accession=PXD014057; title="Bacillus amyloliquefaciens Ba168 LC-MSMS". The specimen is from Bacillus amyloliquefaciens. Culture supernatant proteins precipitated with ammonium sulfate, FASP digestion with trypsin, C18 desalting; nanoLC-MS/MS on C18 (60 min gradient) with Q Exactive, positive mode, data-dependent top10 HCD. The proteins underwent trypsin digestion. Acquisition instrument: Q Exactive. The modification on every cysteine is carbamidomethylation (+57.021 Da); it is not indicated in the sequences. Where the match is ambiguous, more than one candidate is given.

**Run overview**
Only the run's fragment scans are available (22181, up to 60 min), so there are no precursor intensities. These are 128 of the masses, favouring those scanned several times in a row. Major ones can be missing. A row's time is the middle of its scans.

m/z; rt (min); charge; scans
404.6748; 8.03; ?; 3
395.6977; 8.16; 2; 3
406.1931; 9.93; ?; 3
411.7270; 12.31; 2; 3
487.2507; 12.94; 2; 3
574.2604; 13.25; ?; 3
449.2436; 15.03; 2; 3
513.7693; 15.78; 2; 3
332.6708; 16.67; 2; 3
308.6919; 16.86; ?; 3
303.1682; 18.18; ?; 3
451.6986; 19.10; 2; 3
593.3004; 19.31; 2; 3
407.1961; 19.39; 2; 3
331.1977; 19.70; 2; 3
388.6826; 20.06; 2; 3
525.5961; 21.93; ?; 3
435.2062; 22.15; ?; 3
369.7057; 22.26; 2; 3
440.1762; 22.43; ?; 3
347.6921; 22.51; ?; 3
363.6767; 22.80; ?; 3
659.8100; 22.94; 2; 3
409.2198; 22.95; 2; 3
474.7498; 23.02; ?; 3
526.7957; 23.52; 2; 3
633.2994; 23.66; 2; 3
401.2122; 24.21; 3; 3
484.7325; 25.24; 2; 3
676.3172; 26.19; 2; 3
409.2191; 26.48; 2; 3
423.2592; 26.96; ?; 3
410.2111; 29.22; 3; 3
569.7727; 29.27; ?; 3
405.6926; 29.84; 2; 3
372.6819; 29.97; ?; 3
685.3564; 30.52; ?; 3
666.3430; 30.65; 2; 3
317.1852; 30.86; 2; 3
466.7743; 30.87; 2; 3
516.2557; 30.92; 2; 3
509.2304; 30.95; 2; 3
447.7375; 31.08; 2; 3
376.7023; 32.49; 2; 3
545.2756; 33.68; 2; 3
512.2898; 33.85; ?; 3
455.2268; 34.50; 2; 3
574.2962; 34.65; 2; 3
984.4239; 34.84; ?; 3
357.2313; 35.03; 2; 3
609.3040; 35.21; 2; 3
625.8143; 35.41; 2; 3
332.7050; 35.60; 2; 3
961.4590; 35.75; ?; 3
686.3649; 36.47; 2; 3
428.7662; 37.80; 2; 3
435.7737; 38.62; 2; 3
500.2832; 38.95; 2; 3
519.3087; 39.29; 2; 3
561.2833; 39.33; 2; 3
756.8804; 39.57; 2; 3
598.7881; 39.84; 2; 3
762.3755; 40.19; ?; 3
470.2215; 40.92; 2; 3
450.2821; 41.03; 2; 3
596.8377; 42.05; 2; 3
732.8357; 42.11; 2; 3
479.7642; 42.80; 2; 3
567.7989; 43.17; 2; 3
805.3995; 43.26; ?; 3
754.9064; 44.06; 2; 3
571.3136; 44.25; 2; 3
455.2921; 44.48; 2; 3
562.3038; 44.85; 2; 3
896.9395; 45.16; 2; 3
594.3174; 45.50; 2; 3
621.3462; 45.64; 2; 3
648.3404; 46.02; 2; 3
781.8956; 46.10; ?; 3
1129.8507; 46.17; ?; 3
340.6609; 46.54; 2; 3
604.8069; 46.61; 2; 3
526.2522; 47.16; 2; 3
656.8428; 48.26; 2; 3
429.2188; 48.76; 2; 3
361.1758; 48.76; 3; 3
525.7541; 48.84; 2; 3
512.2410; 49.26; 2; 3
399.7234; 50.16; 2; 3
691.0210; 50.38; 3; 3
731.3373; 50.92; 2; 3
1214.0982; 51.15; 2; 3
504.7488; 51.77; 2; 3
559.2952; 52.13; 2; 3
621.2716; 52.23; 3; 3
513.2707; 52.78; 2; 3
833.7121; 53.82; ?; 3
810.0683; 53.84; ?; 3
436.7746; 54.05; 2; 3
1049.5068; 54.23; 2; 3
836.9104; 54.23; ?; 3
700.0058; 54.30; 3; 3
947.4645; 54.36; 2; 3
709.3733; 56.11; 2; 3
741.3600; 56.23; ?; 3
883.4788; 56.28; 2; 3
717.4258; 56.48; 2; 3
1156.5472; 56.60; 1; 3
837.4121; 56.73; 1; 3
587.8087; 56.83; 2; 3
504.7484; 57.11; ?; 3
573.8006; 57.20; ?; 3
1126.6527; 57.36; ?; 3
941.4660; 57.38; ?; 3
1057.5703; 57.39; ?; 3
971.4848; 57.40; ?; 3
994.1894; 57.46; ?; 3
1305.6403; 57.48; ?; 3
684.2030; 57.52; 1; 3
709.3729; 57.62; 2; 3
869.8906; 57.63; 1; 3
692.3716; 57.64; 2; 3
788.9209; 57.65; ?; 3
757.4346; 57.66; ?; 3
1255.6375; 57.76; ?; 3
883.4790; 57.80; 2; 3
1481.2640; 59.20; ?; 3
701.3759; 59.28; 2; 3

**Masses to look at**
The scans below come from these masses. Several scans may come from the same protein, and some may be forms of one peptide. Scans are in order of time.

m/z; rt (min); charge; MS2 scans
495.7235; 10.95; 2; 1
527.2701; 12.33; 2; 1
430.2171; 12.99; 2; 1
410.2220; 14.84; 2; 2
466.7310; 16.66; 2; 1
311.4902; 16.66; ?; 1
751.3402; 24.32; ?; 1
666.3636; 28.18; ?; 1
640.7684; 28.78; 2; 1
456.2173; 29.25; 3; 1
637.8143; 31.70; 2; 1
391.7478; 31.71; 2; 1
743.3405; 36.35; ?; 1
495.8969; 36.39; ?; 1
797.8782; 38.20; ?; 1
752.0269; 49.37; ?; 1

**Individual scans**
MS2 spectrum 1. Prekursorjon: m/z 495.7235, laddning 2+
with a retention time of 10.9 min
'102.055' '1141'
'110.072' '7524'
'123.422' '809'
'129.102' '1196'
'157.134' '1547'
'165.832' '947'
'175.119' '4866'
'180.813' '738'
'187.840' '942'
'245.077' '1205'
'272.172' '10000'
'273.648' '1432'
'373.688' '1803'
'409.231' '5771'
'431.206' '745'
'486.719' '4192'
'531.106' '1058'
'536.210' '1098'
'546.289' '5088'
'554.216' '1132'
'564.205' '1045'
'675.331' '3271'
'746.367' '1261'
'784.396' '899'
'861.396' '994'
Ranked matches:
1) EDAEHHPR (prob. 99%)
Source protein: protein-serine/threonine phosphatase (BKP66_01605, A0AAP7TCC9)
Fragment matches:
175.119	y1
272.172	y2
409.231	y3
546.289	y4
273.648	y4 2+
675.331	y5
746.367	y6
373.688	y6 2+
861.396	y7
431.206	y7 2+
245.077	b2
564.205	b5-H2O
102.055	a1
486.719	p-H2O 2+
110.072	immonium H

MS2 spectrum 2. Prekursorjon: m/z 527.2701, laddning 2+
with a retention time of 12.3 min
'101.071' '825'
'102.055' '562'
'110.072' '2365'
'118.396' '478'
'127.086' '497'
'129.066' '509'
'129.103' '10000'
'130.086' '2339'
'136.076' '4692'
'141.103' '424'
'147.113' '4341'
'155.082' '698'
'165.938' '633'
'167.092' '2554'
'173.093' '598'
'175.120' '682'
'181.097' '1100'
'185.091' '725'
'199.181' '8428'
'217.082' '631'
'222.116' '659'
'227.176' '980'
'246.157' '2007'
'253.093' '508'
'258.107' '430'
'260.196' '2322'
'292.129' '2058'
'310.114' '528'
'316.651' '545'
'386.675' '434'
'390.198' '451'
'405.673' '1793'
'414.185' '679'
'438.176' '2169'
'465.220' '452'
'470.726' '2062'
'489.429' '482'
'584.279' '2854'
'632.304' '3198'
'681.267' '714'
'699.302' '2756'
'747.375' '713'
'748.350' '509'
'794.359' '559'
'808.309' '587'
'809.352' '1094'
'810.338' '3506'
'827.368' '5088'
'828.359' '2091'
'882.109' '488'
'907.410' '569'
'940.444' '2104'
Ranked matches: unassigned

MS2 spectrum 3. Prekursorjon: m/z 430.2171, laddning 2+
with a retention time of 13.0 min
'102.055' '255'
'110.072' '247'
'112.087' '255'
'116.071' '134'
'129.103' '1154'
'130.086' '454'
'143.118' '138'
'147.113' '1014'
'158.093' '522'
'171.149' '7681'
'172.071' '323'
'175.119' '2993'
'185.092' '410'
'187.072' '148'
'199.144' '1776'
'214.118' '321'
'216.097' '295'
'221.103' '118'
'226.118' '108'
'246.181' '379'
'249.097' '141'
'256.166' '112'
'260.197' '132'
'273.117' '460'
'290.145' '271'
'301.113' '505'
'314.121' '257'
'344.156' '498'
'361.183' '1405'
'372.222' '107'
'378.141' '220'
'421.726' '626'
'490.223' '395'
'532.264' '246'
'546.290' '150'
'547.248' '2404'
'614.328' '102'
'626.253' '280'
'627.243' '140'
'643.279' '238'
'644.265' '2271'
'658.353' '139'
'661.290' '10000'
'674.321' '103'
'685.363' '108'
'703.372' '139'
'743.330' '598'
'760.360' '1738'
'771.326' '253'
Ranked matches:
1) VVNGEADR (prob. 99%)
Source protein: Ribose 5-phosphate isomerase B (rpiB, A0A9Q3LG22)
Fragment matches:
175.119	y1
290.145	y2
361.183	y3
490.223	y4
547.248	y5
661.290	y6
760.360	y7
199.144	b2
158.093	y1-NH3
273.117	y2-NH3
344.156	y3-NH3
643.279	y6-H2O
644.265	y6-NH3
743.330	y7-NH3
171.149	a2
172.071	int NG
187.072	int GE
214.118	int VN
301.113	int NGE
102.055	immonium E
112.087	immonium R-NH3

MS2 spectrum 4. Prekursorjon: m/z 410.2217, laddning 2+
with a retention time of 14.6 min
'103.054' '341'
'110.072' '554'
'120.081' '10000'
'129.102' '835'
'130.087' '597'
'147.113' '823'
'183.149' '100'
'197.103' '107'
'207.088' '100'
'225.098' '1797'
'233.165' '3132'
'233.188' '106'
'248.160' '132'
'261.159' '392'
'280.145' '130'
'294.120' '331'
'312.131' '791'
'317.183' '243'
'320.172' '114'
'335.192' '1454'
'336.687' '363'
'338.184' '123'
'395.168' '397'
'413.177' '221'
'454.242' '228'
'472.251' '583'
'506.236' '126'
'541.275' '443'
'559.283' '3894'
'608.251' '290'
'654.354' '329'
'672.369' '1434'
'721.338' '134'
Ranked matches:
1) FLSHSTK (prob. 99%)
Source protein: Large ribosomal subunit protein bL31B (rpmE2, A0A9Q3LBU2)
Fragment matches:
147.113	y1
248.160	y2
335.192	y3
472.251	y4
559.283	y5
280.145	y5 2+
672.369	y6
336.687	y6 2+
261.159	b2
129.102	y1-H2O
130.087	y1-NH3
317.183	y3-H2O
454.242	y4-H2O
541.275	y5-H2O
654.354	y6-H2O
233.165	a2
197.103	int SH-CO
207.088	int SH-H2O
225.098	int SH
294.120	int SHS-H2O
312.131	int SHS
320.172	int LSH-H2O
338.184	int LSH
413.177	int SHST
110.072	immonium H
120.081	immonium F

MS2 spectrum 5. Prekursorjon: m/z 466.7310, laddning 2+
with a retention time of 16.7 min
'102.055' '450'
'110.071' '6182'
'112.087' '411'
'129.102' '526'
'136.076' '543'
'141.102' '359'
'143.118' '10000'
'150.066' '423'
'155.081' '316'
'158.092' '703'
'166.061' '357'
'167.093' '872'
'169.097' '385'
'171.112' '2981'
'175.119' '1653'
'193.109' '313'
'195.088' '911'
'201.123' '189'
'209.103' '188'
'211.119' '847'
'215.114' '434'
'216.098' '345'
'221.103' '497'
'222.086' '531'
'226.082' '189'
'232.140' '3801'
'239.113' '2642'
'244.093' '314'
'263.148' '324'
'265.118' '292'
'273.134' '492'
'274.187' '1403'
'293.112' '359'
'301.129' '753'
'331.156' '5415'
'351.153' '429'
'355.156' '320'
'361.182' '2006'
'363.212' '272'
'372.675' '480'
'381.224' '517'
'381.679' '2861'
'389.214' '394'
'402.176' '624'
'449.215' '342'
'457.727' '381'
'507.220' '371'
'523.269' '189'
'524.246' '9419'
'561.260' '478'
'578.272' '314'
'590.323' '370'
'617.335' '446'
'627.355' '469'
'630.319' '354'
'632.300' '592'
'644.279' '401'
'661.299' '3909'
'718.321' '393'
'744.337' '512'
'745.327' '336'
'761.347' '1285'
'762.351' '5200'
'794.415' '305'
Ranked matches:
1) GITHYEGR (prob. 99%)
Source protein: DUF2639 domain-containing protein (BKP66_18245, A0A1Y0X7T9)
Fragment matches:
175.119	y1
232.140	y2
361.182	y3
524.246	y4
661.299	y5
331.156	y5 2+
762.351	y6
381.679	y6 2+
171.112	b2
158.092	y1-NH3
215.114	y2-NH3
507.220	y4-NH3
644.279	y5-NH3
744.337	y6-H2O
745.327	y6-NH3
372.675	y6-H2O 2+
143.118	a2
457.727	p-H2O 2+
211.119	int TH-CO
221.103	int TH-H2O
239.113	int TH
265.118	int YE-CO
273.134	int HY-CO
293.112	int YE
301.129	int HY
402.176	int THY
102.055	immonium E
110.071	immonium H
112.087	immonium R-NH3
136.076	immonium Y

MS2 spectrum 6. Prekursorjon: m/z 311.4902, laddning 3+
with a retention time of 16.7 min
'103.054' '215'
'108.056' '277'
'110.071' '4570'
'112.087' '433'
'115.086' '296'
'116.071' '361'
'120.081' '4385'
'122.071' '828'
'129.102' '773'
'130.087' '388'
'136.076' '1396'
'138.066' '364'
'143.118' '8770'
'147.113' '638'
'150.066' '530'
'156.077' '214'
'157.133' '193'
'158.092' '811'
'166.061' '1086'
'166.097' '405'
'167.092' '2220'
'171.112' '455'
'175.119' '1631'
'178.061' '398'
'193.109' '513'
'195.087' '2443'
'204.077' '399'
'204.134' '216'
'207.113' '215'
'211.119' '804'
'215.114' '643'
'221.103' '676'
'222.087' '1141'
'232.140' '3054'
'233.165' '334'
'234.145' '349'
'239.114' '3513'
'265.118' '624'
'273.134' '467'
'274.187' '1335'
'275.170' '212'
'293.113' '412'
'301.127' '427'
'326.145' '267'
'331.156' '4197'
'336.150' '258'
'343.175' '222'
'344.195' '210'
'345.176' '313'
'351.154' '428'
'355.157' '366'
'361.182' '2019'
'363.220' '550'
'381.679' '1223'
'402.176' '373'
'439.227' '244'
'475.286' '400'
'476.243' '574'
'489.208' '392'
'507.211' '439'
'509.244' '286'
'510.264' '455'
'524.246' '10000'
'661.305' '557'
The same neutral mass as scan 5, in a different charge state and at about the same time. Recurring here: that scan's b2, y1, y2, y3, y4, y5, y5 2+ and y6 2+.
Ranked matches:
1) GITHYEGR (prob. 99%)
Source protein: DUF2639 domain-containing protein (BKP66_18245, A0A1Y0X7T9)
Fragment matches:
175.119	y1
232.140	y2
361.182	y3
524.246	y4
661.305	y5
331.156	y5 2+
381.679	y6 2+
171.112	b2
158.092	y1-NH3
215.114	y2-NH3
343.175	y3-H2O
143.118	a2
211.119	int TH-CO
221.103	int TH-H2O
239.114	int TH
265.118	int YE-CO
273.134	int HY-CO
293.113	int YE
301.127	int HY
402.176	int THY
110.071	immonium H
112.087	immonium R-NH3
136.076	immonium Y

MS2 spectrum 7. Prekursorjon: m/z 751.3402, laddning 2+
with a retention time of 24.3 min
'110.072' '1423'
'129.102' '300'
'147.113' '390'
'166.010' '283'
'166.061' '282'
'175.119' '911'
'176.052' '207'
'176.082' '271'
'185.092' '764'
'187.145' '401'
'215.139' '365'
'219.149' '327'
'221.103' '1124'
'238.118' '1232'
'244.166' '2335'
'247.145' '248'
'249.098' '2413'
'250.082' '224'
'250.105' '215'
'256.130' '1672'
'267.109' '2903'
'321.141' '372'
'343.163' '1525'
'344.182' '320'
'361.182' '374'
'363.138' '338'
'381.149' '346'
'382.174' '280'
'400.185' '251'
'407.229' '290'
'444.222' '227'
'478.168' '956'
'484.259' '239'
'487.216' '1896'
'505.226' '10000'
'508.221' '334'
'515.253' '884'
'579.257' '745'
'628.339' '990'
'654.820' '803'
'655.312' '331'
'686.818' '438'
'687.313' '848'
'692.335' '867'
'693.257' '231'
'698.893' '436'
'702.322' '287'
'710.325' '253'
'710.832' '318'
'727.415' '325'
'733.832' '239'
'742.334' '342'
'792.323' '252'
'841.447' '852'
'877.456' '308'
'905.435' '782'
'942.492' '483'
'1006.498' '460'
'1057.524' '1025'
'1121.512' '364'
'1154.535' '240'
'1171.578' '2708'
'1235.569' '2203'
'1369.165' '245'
Ranked matches:
1) EHNDTNVLAM(ox)GER (prob. 99%)
Source protein: Ribose 5-phosphate isomerase B (rpiB, A0A9Q3LG22)
Fragment matches:
175.119	y1
361.182	y3
508.221	y4
579.257	y5
692.335	y6
905.435	y8
1006.498	y9
1121.512	y10
1235.569	y11
686.818	y12 2+
267.109	b2
381.149	b3
628.339	y6-CH4SO
727.415	y7-CH4SO
841.447	y8-CH4SO
444.222	y8-H2O 2+
1057.524	y10-CH4SO
1171.578	y11-CH4SO
654.820	y12-CH4SO 2+
249.098	b2-H2O
363.138	b3-H2O
478.168	b4-H2O
693.257	b6-H2O
792.323	b7-H2O
742.334	p-H2O 2+
110.072	immonium H

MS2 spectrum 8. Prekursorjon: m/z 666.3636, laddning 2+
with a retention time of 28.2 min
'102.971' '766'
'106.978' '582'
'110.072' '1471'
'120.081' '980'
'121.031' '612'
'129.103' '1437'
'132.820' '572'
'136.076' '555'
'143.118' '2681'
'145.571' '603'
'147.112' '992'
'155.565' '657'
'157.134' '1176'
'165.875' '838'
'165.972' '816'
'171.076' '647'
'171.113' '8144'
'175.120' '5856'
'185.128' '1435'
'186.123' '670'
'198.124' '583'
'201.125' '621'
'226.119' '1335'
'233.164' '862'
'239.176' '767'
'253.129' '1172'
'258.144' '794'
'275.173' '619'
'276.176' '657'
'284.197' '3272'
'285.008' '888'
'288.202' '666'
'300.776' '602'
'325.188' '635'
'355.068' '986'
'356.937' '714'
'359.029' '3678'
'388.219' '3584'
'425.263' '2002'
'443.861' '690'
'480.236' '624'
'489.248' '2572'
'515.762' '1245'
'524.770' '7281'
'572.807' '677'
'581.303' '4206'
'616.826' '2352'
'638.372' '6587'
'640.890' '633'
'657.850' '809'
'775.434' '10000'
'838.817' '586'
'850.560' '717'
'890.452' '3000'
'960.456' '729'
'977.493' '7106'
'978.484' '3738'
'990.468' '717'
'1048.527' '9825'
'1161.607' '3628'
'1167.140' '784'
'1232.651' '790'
Ranked matches:
1) VAIASDHGGVHIR (prob. 99%)
Source protein: Ribose 5-phosphate isomerase B (rpiB, A0A9Q3LG22)
Fragment matches:
175.120	y1
288.202	y2
425.263	y3
638.372	y6
775.434	y7
388.219	y7 2+
890.452	y8
977.493	y9
489.248	y9 2+
1048.527	y10
524.770	y10 2+
1161.607	y11
581.303	y11 2+
1232.651	y12
616.826	y12 2+
171.113	b2
284.197	b3
960.456	y9-NH3
480.236	y9-H2O 2+
515.762	y10-H2O 2+
143.118	a2
657.850	p-NH3 2+
157.134	int AI-CO
185.128	int AI
110.072	immonium H

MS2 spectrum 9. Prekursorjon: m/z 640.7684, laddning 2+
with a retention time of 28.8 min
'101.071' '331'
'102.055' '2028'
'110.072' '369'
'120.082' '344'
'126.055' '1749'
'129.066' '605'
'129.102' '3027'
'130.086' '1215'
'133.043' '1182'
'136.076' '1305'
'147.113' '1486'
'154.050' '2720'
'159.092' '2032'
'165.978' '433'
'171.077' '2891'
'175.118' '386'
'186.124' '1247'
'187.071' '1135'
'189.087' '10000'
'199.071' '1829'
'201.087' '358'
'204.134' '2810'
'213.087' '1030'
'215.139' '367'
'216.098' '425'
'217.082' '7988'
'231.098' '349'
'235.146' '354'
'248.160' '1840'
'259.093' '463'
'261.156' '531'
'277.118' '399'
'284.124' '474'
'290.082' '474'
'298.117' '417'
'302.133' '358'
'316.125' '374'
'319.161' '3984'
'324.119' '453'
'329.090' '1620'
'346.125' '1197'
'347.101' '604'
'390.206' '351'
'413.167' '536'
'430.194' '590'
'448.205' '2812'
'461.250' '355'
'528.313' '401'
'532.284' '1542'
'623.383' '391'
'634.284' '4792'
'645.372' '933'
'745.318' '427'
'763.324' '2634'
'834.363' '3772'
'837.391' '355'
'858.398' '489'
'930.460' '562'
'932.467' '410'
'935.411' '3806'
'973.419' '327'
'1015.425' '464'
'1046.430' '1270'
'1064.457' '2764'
Ranked matches:
1) SEETAEWEDGK (prob. 99%)
Source protein: Large ribosomal subunit protein bL31B (rpmE2, A0A9Q3LBU2)
Fragment matches:
147.113	y1
204.134	y2
319.161	y3
448.205	y4
634.284	y5
763.324	y6
834.363	y7
935.411	y8
1064.457	y9
217.082	b2
346.125	b3
129.102	y1-H2O
130.086	y1-NH3
186.124	y2-H2O
302.133	y3-NH3
430.194	y4-H2O
745.318	y6-H2O
199.071	b2-H2O
189.087	a2
201.087	int AE
213.087	int ET-H2O
231.098	int ET
259.093	int EE
102.055	immonium E
159.092	immonium W

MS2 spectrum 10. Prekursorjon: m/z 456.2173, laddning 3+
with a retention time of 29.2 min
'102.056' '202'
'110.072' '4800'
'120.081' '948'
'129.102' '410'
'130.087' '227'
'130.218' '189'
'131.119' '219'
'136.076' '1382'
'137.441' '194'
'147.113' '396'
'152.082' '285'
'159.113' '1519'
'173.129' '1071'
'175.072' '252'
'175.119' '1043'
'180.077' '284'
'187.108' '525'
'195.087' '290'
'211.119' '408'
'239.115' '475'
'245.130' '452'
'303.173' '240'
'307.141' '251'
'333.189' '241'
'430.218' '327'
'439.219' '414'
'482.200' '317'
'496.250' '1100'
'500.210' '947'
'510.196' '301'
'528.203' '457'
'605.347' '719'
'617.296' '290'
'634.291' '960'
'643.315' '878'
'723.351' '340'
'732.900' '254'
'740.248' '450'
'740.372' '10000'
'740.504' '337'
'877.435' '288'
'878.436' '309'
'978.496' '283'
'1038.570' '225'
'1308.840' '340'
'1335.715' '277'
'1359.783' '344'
Ranked matches:
1) VSSDTHPFYTGR (prob. 99%)
Source protein: Large ribosomal subunit protein bL31B (rpmE2, A0A9Q3LBU2)
Fragment matches:
175.119	y1
333.189	y3
496.250	y4
643.315	y5
740.372	y6
877.435	y7
439.219	y7 2+
978.496	y8
634.291	y11 2+
187.108	b2
723.351	y6-NH3
430.218	y7-H2O 2+
159.113	a2
175.072	int SS
211.119	int TH-CO
239.115	int TH
245.130	int PF
110.072	immonium H
120.081	immonium F
136.076	immonium Y
878.436	y7 13C

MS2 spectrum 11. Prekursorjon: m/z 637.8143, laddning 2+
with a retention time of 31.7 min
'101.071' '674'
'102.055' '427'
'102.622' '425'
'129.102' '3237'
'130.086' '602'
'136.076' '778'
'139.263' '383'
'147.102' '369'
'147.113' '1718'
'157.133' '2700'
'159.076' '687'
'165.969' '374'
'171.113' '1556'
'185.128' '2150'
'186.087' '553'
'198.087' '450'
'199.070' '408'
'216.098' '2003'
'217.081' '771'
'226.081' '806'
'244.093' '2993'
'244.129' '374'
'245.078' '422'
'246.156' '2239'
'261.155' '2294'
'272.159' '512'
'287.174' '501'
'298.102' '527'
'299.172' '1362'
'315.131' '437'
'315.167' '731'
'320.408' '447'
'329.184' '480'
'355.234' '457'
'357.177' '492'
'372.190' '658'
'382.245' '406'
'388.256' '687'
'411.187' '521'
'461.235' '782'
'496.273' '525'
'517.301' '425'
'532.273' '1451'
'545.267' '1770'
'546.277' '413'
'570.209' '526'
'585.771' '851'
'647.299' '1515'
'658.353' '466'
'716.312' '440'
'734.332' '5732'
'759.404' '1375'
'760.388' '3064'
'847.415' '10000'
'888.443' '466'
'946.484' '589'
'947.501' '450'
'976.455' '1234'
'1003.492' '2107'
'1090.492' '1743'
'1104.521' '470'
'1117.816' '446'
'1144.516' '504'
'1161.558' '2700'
Ranked matches:
1) LGTDETISPDAR (prob. 99%)
Source protein: protein-serine/threonine phosphatase (BKP66_01605, A0AAP7TCC9)
Fragment matches:
246.156	y2
545.267	y5
658.353	y6
759.404	y7
888.443	y8
1104.521	y10
1161.558	y11
171.113	b2
272.159	b3
1144.516	y11-NH3
102.055	immonium E

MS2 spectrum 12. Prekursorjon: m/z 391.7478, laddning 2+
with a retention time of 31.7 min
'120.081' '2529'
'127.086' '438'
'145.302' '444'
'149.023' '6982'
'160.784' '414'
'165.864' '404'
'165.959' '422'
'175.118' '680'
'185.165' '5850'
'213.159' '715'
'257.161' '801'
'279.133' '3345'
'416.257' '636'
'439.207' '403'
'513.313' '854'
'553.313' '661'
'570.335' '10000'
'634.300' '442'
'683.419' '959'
Ranked matches:
1) VIGPGLAR (prob. 99%)
Source protein: Ribose 5-phosphate isomerase B (rpiB, A0A9Q3LG22)
Fragment matches:
175.118	y1
416.257	y4
513.313	y5
257.161	y5 2+
570.335	y6
683.419	y7
213.159	b2
553.313	y6-NH3
185.165	a2

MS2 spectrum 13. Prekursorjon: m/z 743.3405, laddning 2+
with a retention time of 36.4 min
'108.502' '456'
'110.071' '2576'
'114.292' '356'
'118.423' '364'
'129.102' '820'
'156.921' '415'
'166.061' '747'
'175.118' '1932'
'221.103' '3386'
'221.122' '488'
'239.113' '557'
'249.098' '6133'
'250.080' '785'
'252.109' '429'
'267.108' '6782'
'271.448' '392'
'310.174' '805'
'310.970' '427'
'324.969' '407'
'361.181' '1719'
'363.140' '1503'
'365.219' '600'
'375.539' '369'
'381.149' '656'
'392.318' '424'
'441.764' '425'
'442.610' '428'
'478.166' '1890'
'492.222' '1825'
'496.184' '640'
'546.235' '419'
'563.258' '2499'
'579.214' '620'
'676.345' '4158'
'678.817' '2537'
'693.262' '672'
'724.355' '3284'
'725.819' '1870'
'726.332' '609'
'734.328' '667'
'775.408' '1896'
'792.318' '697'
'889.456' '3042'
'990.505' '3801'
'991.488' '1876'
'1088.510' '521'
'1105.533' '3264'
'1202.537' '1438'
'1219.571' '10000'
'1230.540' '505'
Compared with scan 7, the neutral mass is about 16.00 Da lighter. The peaks in common include scan 7's b2, b3, y1 and y3. Moved by the same mass: scan 7's y4 to 492.222, y5 to 563.258, y6 to 676.345, y8 to 889.456, y9 to 990.505.
Ranked matches:
1) EHNDTNVLAMGER (prob. 99%)
Source protein: Ribose 5-phosphate isomerase B (rpiB, A0A9Q3LG22)
Fragment matches:
175.118	y1
361.181	y3
492.222	y4
563.258	y5
676.345	y6
775.408	y7
889.456	y8
990.505	y9
1105.533	y10
1219.571	y11
678.817	y12 2+
267.108	b2
381.149	b3
496.184	b4
546.235	y5-NH3
1088.510	y10-NH3
1202.537	y11-NH3
249.098	b2-H2O
363.140	b3-H2O
478.166	b4-H2O
579.214	b5-H2O
693.262	b6-H2O
792.318	b7-H2O
239.113	a2
734.328	p-H2O 2+
252.109	int HN
110.071	immonium H

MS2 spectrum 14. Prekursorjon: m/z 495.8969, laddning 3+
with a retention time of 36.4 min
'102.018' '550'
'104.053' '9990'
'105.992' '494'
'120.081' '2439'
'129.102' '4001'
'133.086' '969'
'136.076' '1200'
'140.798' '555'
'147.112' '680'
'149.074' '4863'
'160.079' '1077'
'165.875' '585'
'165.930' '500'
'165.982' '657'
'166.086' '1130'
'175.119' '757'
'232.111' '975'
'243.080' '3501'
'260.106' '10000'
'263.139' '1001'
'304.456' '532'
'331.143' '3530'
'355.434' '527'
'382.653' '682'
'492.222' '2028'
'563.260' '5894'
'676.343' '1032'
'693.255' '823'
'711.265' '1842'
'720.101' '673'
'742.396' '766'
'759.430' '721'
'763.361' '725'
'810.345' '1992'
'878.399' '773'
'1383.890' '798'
Same neutral mass as scan 13, at another charge and at about the same time. Recurring here: scan 13's y1, y4, y5 and y6.
Ranked matches:
1) EHNDTNVLAMGER (prob. 90%)
Source protein: Ribose 5-phosphate isomerase B (rpiB, A0A9Q3LG22)
Fragment matches:
175.119	y1
492.222	y4
563.260	y5
676.343	y6
711.265	b6
693.255	b6-H2O
260.106	int AMG
104.053	immonium M

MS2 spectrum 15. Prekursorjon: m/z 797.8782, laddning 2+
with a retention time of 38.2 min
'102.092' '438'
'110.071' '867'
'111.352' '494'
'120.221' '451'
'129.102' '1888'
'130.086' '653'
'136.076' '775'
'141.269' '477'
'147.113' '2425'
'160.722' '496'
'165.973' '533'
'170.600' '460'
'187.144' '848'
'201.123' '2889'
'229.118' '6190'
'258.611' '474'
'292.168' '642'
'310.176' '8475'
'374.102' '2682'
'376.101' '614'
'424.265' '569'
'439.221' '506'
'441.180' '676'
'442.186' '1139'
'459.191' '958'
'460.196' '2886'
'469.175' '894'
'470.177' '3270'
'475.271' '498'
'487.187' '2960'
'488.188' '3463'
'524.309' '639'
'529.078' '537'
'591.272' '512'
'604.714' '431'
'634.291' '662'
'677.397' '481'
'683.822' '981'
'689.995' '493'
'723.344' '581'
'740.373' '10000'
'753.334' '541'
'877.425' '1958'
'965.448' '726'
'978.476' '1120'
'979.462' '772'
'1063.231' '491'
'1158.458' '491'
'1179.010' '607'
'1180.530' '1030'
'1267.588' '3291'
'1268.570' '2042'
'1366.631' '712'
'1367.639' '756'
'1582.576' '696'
Compared with scan 10, this peptide measures about 228.11 Da heavier. The peaks in common include scan 10's y6, y7, y7 2+, y8 and y11 2+.
Ranked matches:
1) VEVSSDTHPFYTGR (prob. 90%)
Source protein: Large ribosomal subunit protein bL31B (rpmE2, A0A9Q3LBU2)
Fragment matches:
740.373	y6
877.425	y7
439.221	y7 2+
978.476	y8
1180.530	y10
1267.588	y11
634.291	y11 2+
1366.631	y12
683.822	y12 2+
229.118	b2
723.344	y6-NH3
310.176	b3-H2O
201.123	a2
110.071	immonium H
136.076	immonium Y
1367.639	y12 13C

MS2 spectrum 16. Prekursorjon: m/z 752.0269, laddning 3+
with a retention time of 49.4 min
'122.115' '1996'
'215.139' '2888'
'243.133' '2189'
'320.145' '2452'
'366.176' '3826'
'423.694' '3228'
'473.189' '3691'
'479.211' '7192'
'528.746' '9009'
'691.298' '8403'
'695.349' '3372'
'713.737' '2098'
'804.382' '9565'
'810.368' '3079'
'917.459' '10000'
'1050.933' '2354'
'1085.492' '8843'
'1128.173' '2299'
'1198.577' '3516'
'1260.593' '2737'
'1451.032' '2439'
Ranked matches:
1) DIHPDNHQVIFQDVNSGYR (prob. 90%)
Source protein: Large ribosomal subunit protein bL31B (rpmE2, A0A9Q3LBU2)
Fragment matches:
695.349	y6
810.368	y7
1085.492	y9
1198.577	y10
366.176	b3
479.211	b8 2+
528.746	b9 2+

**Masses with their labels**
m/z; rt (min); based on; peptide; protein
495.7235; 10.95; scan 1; EDAEHHPR; protein-serine/threonine phosphatase (A0AAP7TCC9)
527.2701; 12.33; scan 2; unknown; -
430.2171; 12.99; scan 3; VVNGEADR; rpiB
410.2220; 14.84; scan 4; FLSHSTK; rpmE2
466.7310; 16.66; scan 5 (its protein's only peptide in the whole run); GITHYEGR; DUF2639 domain-containing protein (A0A1Y0X7T9) (rests on one peptide)
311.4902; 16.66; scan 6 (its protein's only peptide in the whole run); GITHYEGR; DUF2639 domain-containing protein (A0A1Y0X7T9) (rests on one peptide)
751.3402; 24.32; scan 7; EHNDTNVLAM(ox)GER; rpiB
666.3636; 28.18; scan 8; VAIASDHGGVHIR; rpiB
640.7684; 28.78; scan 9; SEETAEWEDGK; rpmE2
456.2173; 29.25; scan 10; VSSDTHPFYTGR; rpmE2
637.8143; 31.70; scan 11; LGTDETISPDAR; protein-serine/threonine phosphatase (A0AAP7TCC9)
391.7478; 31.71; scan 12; VIGPGLAR; rpiB
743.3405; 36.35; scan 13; EHNDTNVLAMGER; rpiB
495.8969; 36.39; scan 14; EHNDTNVLAMGER; rpiB
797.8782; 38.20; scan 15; VEVSSDTHPFYTGR; rpmE2
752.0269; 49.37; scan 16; DIHPDNHQVIFQDVNSGYR; rpmE2

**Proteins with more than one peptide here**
- Scans 1 and 11: 2 peptides of protein-serine/threonine phosphatase (BKP66_01605, A0AAP7TCC9). These scans cover residues 153-160 and 168-179 of its 253 residues.
- Scans 3, 7, 8, 12, 13 and 14: 4 peptides of Ribose 5-phosphate isomerase B (rpiB, A0A9Q3LG22). These scans cover residues 3-15, 54-61 and 98-118 of its 149 residues.
- Scans 4, 9, 10, 15 and 16: 5 peptides of Large ribosomal subunit protein bL31B (rpmE2, A0A9Q3LBU2). These scans cover residues 4-29, 31-41 and 48-61 of its 82 residues.